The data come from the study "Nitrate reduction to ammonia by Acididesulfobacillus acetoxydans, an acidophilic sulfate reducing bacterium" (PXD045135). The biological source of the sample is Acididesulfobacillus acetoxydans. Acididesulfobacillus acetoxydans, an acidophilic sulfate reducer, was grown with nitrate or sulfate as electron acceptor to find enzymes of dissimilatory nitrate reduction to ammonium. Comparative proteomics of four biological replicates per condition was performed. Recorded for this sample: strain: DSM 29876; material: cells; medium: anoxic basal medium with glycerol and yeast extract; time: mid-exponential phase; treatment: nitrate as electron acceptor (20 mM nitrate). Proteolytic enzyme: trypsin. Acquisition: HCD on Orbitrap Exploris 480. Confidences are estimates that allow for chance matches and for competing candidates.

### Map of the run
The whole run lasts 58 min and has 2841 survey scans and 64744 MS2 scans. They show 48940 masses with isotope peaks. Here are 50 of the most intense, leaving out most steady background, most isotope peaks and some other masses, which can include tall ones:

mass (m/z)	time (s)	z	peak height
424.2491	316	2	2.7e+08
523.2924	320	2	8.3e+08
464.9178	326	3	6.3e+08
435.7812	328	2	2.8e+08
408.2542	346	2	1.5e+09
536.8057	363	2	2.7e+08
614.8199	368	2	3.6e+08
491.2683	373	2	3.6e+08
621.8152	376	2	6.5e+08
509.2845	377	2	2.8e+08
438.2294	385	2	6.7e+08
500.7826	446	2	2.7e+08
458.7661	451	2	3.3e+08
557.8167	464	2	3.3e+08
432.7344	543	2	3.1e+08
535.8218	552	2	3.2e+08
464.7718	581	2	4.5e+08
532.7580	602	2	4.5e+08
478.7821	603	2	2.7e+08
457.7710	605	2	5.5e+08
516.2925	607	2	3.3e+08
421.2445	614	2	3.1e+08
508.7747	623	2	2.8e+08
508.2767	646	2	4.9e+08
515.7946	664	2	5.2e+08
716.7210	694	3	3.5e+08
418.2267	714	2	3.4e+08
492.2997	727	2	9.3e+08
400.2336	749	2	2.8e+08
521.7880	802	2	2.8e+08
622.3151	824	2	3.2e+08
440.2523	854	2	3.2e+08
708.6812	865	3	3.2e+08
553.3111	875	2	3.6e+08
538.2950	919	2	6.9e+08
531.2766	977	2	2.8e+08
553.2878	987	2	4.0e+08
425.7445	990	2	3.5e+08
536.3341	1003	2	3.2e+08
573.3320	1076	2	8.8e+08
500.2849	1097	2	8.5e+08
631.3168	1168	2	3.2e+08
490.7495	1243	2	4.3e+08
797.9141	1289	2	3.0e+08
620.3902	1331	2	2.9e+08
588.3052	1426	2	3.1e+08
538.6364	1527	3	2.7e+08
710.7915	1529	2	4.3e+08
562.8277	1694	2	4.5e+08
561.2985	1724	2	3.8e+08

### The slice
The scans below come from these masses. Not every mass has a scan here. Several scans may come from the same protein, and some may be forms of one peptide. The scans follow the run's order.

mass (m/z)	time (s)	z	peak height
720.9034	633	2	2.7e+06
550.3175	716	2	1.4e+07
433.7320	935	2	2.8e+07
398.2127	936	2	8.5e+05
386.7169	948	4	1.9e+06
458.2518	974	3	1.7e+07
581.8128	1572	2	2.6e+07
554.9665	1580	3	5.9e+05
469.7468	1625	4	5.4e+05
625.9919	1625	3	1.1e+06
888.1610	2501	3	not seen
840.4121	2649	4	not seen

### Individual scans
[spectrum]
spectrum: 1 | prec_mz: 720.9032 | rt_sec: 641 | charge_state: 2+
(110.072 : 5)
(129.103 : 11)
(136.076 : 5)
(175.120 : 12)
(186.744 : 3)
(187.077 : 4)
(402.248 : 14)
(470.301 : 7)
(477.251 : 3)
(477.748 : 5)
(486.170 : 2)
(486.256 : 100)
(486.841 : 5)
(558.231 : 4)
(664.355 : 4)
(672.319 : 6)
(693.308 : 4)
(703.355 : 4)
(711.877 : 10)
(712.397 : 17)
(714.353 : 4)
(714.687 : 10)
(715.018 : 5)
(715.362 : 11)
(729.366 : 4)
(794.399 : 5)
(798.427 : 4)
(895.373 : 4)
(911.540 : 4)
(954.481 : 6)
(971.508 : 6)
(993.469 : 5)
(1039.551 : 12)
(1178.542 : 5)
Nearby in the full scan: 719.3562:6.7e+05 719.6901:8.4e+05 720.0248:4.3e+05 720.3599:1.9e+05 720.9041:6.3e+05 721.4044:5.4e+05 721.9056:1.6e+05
Possible identities: {"IKLDPSRNDNLR": "strong"}
Fragment annotation: 175.12 -> y1 +R; 402.25 -> y3 +NL; 971.51 -> y8; 486.26 -> y8++; 664.36 -> y11++ +KLD; 470.30 -> b4; 1039.55 -> b9; 954.48 -> y8-NH3; 477.25 -> y8-H2O++; 477.75 -> y8-NH3++; 712.40 -> p-NH3++

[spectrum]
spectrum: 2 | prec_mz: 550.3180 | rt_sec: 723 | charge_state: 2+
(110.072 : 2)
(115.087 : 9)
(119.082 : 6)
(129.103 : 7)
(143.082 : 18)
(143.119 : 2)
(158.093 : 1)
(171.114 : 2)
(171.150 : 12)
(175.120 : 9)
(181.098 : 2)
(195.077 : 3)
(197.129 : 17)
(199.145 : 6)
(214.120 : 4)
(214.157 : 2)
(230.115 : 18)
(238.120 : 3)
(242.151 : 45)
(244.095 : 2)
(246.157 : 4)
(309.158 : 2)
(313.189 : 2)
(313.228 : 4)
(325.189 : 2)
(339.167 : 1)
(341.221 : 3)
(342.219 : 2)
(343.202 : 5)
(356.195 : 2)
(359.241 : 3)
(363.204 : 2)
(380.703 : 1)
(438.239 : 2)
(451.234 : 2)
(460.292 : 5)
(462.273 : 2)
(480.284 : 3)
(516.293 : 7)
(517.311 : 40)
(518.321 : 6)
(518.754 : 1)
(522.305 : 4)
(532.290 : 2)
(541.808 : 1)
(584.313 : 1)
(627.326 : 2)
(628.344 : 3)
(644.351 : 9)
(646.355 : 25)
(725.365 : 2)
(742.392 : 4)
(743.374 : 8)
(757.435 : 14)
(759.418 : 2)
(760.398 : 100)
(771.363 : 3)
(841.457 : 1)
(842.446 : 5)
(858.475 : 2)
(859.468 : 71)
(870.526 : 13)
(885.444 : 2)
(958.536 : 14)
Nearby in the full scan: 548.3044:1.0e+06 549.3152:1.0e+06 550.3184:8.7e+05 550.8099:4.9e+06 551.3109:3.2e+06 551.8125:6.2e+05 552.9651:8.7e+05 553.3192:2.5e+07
Possible identities: {"TQILQGGVQR": "strong"}
Fragment annotation: 175.12 -> y1 +R; 516.29 -> y5; 644.35 -> y6 +Q; 757.44 -> y7 +L; 870.53 -> y8 +I; 230.12 -> b2 +TQ; 343.20 -> b3 +I; 158.09 -> y1-NH3; 627.33 -> y6-NH3; 325.19 -> b3-H2O; 541.81 -> p-NH3++

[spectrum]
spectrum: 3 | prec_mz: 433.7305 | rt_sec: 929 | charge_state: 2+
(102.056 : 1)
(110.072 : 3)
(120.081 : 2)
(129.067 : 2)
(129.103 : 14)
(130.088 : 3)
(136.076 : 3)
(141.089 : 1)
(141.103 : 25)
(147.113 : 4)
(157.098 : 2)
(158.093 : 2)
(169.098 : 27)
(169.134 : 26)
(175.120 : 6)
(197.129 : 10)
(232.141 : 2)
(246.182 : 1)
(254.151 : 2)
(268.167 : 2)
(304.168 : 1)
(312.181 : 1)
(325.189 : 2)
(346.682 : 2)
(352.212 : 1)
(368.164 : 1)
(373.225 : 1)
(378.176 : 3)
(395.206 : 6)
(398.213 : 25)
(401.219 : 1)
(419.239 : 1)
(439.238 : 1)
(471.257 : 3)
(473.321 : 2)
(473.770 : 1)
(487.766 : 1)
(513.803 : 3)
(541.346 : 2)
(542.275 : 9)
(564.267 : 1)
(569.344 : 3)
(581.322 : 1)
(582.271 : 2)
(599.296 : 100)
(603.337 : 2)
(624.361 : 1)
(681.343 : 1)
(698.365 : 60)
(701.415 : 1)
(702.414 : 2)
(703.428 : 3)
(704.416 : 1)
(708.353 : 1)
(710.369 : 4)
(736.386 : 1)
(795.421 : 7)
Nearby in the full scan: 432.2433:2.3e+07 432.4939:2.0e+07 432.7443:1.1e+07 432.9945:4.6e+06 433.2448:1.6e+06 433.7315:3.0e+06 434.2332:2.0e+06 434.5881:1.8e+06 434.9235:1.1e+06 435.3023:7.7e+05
Possible identities: {"APVGFYGR": "very strong"}
Fragment annotation: 175.12 -> y1 +R; 232.14 -> y2 +G; 395.21 -> y3 +Y; 542.28 -> y4 +F; 599.30 -> y5 +G; 698.37 -> y6 +V; 795.42 -> y7 +P; 398.21 -> y7++; 169.10 -> b2 +AP; 268.17 -> b3 +V; 325.19 -> b4 +G; 158.09 -> y1-NH3; 378.18 -> y3-NH3; 582.27 -> y5-NH3; 681.34 -> y6-NH3; 141.10 -> a2; 129.10 -> internal VG-CO; 157.10 -> internal VG; 169.13 -> internal PV-CO; 197.13 -> internal PV; 254.15 -> internal PVG; 304.17 -> internal VGF; 368.16 -> internal GFY; 401.22 -> internal PVGF; 120.08 -> Imm-F; 136.08 -> Imm-Y

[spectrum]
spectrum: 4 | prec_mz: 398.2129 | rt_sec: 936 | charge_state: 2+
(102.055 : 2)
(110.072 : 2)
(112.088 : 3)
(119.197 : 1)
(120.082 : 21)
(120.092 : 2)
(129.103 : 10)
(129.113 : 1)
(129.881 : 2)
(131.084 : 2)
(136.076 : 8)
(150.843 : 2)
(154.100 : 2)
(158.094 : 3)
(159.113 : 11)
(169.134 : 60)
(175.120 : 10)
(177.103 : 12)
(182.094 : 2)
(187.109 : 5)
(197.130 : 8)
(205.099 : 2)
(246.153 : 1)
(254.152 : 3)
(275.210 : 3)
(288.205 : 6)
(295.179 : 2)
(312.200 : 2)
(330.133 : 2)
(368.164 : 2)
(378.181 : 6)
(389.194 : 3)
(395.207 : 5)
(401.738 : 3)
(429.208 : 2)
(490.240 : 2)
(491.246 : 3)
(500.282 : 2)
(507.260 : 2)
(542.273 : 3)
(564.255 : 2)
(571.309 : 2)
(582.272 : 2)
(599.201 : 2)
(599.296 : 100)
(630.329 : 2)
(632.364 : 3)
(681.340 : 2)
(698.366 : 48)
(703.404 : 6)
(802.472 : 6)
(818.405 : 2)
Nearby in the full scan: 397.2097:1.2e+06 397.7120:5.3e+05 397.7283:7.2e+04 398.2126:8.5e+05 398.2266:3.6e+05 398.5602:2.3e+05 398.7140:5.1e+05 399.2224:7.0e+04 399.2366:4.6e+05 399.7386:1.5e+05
Compared with scan 3, this peptide measures about 71.04 Da lighter. Recurring here: scan 3's y1, y3, y4, y5 and y6. Shifted by that mass: that scan's b3 to 197.13 (b2 here), b4 to 254.15 (b3 here).
Possible identities: {"PVGFYGR": "very strong"}
Fragment annotation: 175.12 -> y1 +R; 395.21 -> y3 +YG; 542.27 -> y4 +F; 599.30 -> y5 +G; 698.37 -> y6 +V; 197.13 -> b2 +PV; 254.15 -> b3 +G; 158.09 -> y1-NH3; 378.18 -> y3-NH3; 582.27 -> y5-NH3; 681.34 -> y6-NH3; 169.13 -> a2; 177.10 -> internal GF-CO; 205.10 -> internal GF; 368.16 -> internal GFY; 112.09 -> Imm-R-NH3; 120.08 -> Imm-F; 129.11 -> Imm-R; 136.08 -> Imm-Y

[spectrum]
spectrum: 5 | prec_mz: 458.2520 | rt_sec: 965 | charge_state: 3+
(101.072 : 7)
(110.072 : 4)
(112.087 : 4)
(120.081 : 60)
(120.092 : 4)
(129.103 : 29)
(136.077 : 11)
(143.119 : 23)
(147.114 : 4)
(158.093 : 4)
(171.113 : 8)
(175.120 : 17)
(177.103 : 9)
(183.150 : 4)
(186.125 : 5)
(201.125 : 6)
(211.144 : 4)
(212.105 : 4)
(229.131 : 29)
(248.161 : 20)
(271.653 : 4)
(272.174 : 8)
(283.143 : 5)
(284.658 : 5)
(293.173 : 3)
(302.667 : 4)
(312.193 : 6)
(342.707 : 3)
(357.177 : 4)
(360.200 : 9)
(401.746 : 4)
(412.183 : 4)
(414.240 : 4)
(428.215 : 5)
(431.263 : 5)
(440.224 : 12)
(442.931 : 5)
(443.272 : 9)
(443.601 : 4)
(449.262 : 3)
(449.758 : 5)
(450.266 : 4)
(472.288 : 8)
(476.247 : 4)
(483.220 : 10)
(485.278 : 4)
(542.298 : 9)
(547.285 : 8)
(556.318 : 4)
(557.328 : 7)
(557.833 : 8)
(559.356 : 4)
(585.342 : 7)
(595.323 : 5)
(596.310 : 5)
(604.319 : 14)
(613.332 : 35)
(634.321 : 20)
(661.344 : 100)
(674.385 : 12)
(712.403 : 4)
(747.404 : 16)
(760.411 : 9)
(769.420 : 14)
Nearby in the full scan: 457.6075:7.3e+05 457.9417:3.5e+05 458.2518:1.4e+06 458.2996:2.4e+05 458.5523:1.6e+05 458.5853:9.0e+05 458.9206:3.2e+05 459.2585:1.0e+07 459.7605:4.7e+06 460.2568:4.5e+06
Possible identities: {"GKDLQAVGFPNAR": "very strong"}
Fragment annotation: 175.12 -> y1 +R; 360.20 -> y3 +NA; 229.13 -> y4++ +P; 604.32 -> y5 +F; 302.67 -> y5++; 661.34 -> y6 +G; 760.41 -> y7 +V; 186.13 -> b2 +GK; 414.24 -> b4 +DL; 542.30 -> b5 +Q; 271.65 -> b5++; 613.33 -> b6 +A; 712.40 -> b7 +V; 769.42 -> b8 +G; 158.09 -> y1-NH3; 440.22 -> y4-NH3; 283.14 -> b3-H2O; 595.32 -> b6-H2O; 596.31 -> b6-NH3; 585.34 -> a6; 143.12 -> internal AV-CO; 171.11 -> internal AV; 212.11 -> internal PN; 357.18 -> internal DLQ; 428.22 -> internal DLQA; 101.07 -> Imm-Q; 112.09 -> Imm-R-NH3; 120.08 -> Imm-F

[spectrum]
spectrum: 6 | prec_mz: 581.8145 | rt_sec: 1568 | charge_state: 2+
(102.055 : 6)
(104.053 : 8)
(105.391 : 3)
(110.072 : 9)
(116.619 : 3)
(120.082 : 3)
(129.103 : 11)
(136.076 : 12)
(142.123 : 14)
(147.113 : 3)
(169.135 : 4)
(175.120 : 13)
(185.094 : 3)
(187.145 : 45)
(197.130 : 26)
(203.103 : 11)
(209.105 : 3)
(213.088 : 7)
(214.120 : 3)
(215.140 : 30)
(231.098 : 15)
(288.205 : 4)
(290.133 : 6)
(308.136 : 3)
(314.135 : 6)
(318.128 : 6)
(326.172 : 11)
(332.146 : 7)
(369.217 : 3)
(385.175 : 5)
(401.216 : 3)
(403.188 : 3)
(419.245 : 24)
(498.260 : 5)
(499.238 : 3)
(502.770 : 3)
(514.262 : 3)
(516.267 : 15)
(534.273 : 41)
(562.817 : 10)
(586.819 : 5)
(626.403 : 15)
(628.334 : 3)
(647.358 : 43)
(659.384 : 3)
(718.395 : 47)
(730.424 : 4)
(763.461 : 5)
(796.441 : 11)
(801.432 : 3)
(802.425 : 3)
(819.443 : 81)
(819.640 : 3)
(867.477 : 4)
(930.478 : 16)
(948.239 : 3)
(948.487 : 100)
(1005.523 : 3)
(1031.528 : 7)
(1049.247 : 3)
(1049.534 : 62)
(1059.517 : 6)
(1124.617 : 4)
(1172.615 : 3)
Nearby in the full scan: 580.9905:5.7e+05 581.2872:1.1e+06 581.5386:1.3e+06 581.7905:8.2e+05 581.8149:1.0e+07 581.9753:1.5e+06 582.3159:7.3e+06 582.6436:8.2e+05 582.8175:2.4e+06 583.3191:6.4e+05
Possible identities: {"ITETAIDMLR": "very strong"}
Fragment annotation: 175.12 -> y1 +R; 288.21 -> y2 +L; 419.25 -> y3 +M; 534.27 -> y4 +D; 647.36 -> y5 +I; 718.40 -> y6 +A; 819.44 -> y7 +T; 948.49 -> y8 +E; 1049.53 -> y9 +T; 215.14 -> b2 +IT; 516.27 -> b5 +ETA; 801.43 -> y7-H2O; 401.22 -> y7-H2O++; 930.48 -> y8-H2O; 1031.53 -> y9-H2O; 197.13 -> b2-H2O; 326.17 -> b3-H2O; 498.26 -> b5-H2O; 187.15 -> a2; 203.10 -> internal TE-CO; 213.09 -> internal TE-H2O; 231.10 -> internal TE; 314.14 -> internal TET-H2O; 332.15 -> internal TET; 102.06 -> Imm-E; 104.05 -> Imm-M

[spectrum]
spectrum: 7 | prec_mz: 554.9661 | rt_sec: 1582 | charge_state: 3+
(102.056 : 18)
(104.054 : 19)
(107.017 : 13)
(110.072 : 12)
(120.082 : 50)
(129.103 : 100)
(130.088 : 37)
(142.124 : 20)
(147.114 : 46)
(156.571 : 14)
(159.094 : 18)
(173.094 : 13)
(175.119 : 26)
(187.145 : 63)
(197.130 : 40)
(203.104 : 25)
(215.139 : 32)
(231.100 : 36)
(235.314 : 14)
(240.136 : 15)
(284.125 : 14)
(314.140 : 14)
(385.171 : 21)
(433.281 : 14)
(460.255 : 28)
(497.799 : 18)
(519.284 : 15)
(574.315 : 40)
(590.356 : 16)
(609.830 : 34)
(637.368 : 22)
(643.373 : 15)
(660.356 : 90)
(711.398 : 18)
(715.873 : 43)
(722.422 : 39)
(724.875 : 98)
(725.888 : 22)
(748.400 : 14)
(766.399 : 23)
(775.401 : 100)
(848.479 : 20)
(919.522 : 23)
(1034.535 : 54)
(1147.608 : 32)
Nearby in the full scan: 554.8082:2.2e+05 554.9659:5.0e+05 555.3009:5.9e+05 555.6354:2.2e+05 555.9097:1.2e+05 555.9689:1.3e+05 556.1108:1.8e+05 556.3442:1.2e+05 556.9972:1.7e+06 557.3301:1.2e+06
Compared with scan 6, this peptide measures about 500.26 Da heavier. Recurring here: that scan's b2. Moved by the same mass: that scan's y4 to 1034.54 (y9 here), y5 to 1147.61 (y10 here).
Possible identities: {"ITETAIDMLRSEGVK": "very strong"}
Fragment annotation: 147.11 -> y1 +K; 519.28 -> y5; 460.26 -> y8++ +MLR; 1034.54 -> y9 +D; 1147.61 -> y10 +I; 574.32 -> y10++; 609.83 -> y11++ +A; 660.36 -> y12++ +T; 724.88 -> y13++ +E; 775.40 -> y14++ +T; 215.14 -> b2 +IT; 129.10 -> y1-H2O; 130.09 -> y1-NH3; 715.87 -> y13-H2O++; 766.40 -> y14-H2O++; 197.13 -> b2-H2O; 187.15 -> a2; 173.09 -> internal TA; 203.10 -> internal TE-CO; 231.10 -> internal TE; 102.06 -> Imm-E; 104.05 -> Imm-M

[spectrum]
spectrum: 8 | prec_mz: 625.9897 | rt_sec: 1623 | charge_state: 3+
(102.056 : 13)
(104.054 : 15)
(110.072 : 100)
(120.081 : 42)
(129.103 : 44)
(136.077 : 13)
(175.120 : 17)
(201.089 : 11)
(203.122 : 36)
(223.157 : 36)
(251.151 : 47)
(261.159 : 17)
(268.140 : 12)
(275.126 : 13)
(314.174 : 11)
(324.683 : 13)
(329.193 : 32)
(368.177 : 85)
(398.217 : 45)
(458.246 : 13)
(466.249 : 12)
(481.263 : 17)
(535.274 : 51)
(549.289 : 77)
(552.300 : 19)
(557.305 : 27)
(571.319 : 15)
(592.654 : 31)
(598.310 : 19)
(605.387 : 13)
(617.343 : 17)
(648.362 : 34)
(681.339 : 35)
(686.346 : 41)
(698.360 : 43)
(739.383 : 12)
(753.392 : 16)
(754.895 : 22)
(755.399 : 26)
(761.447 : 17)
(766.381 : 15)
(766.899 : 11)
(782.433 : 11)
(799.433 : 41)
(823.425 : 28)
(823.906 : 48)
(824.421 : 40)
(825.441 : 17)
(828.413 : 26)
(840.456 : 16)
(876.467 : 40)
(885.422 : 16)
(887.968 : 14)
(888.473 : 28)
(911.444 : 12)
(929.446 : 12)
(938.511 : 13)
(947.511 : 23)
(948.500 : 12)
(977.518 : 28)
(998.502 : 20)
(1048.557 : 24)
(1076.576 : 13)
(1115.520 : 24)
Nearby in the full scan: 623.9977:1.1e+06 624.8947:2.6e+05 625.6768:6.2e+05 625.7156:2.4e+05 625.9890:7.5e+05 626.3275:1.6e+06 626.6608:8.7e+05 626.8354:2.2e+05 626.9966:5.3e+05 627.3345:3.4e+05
Possible identities: {"MVHIAEFTADLIHHNK": "very strong"}
Fragment annotation: 261.16 -> y2 +NK; 398.22 -> y3 +H; 535.27 -> y4 +H; 268.14 -> y4++; 648.36 -> y5 +I; 324.68 -> y5++; 761.45 -> y6 +L; 876.47 -> y7 +D; 947.51 -> y8 +A; 1048.56 -> y9 +T; 598.31 -> y10++ +F; 698.36 -> y12++ +AE; 754.90 -> y13++ +I; 823.43 -> y14++ +H; 549.29 -> y14+++; 368.18 -> b3 +MVH; 481.26 -> b4 +I; 552.30 -> b5 +A; 681.34 -> b6 +E; 828.41 -> b7 +F; 929.45 -> b8 +T; 1115.52 -> b10 +AD; 129.10 -> y1-H2O; 911.44 -> b8-H2O; 203.12 -> a2; 201.09 -> internal AE; 223.16 -> internal HI-CO; 251.15 -> internal HI; 275.13 -> internal HH; 314.17 -> internal IAE; 102.06 -> Imm-E; 104.05 -> Imm-M; 110.07 -> Imm-H; 120.08 -> Imm-F; 755.40 -> y13++ iso1

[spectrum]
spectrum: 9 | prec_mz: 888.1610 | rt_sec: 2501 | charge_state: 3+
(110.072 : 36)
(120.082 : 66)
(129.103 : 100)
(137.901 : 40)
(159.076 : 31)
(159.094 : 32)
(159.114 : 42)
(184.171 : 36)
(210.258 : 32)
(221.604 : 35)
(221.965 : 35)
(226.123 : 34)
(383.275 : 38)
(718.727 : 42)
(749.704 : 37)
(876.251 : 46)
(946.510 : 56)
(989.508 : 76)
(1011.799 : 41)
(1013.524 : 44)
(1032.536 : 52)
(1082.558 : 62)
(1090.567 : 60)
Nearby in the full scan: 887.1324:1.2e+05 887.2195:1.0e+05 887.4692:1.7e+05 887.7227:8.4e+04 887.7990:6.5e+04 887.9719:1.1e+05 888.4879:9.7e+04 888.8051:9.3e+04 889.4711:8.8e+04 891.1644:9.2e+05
Possible identities: no reliable match

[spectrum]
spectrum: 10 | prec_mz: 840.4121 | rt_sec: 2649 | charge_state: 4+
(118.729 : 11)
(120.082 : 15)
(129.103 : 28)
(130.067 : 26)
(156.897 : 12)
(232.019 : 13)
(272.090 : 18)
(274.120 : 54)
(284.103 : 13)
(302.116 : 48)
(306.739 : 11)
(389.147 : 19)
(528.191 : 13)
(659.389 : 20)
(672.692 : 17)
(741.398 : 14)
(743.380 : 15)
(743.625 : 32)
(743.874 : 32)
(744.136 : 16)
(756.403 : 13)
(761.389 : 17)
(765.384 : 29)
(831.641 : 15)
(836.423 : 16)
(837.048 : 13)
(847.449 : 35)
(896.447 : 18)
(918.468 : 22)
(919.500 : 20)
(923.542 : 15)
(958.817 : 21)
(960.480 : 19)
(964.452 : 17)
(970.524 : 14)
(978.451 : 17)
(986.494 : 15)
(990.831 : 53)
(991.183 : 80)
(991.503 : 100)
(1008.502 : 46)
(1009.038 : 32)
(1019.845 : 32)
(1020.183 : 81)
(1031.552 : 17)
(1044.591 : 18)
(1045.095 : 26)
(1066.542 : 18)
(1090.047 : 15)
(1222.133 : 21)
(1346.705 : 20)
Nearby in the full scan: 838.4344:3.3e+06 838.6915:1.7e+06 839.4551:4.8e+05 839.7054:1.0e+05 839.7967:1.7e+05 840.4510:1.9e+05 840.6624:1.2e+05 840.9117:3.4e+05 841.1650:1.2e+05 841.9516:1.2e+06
Possible identities: {"DWSPGEEDWKLPEEWKDTVLAGMADRLGK": "strong"}
Fragment annotation: 659.39 -> y6; 847.45 -> y8 +GM; 918.47 -> y9 +A; 1031.55 -> y10 +L; 1346.71 -> y13 +DTV; 1008.50 -> y18++; 672.69 -> y18+++; 1222.13 -> y21++ +WKL; 896.45 -> y23+++ +ED; 990.83 -> y26+++ +PGE; 743.38 -> y26++++; 1019.85 -> y27+++ +S; 302.12 -> b2 +DW; 389.15 -> b3 +S; 129.10 -> y1-H2O; 284.10 -> b2-H2O; 274.12 -> a2; 528.19 -> internal PGEED; 743.63 -> y26++++ iso1; 743.87 -> y26++++ iso2; 1020.18 -> y27+++ iso1

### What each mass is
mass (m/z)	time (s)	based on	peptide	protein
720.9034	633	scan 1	IKLDPSRNDNLR	4Fe-4S ferredoxin, iron-sulphur binding, conserved site (A0A8S0WLJ0)
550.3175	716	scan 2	TQILQGGVQR	Ketoisovalerate oxidoreductase subunit VorB (A0A8S0Y1U5)
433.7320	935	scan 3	APVGFYGR	Ketoisovalerate oxidoreductase subunit VorB (A0A8S0Y1U5)
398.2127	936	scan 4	PVGFYGR	Ketoisovalerate oxidoreductase subunit VorB (A0A8S0Y1U5)
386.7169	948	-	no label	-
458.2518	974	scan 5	GKDLQAVGFPNAR	4Fe-4S ferredoxin, iron-sulphur binding, conserved site (A0A8S0WLJ0)
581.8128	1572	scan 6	ITETAIDMLR	Ketoisovalerate oxidoreductase subunit VorB (A0A8S0Y1U5)
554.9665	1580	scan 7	ITETAIDMLRSEGVK	Ketoisovalerate oxidoreductase subunit VorB (A0A8S0Y1U5)
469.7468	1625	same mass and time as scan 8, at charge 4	MVHIAEFTADLIHHNK	4Fe-4S ferredoxin, iron-sulphur binding, conserved site (A0A8S0WLJ0)
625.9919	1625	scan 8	MVHIAEFTADLIHHNK	4Fe-4S ferredoxin, iron-sulphur binding, conserved site (A0A8S0WLJ0)
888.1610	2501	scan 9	no label	-
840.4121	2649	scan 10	DWSPGEEDWKLPEEWKDTVLAGMADRLGK	4Fe-4S ferredoxin, iron-sulphur binding, conserved site (A0A8S0WLJ0)

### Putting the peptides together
- Scans 1, 5, 8 and 10: 4 peptides of 4Fe-4S ferredoxin, iron-sulphur binding, conserved site (DEACI_0673, A0A8S0WLJ0). These scans cover residues 40-81 and 367-394 of its 536 residues.
- Scans 2, 3, 4, 6 and 7: 5 peptides of Ketoisovalerate oxidoreductase subunit VorB (DEACI_0621, A0A8S0Y1U5). These scans cover residues 259-273, 322-329 and 346-355 of its 355 residues.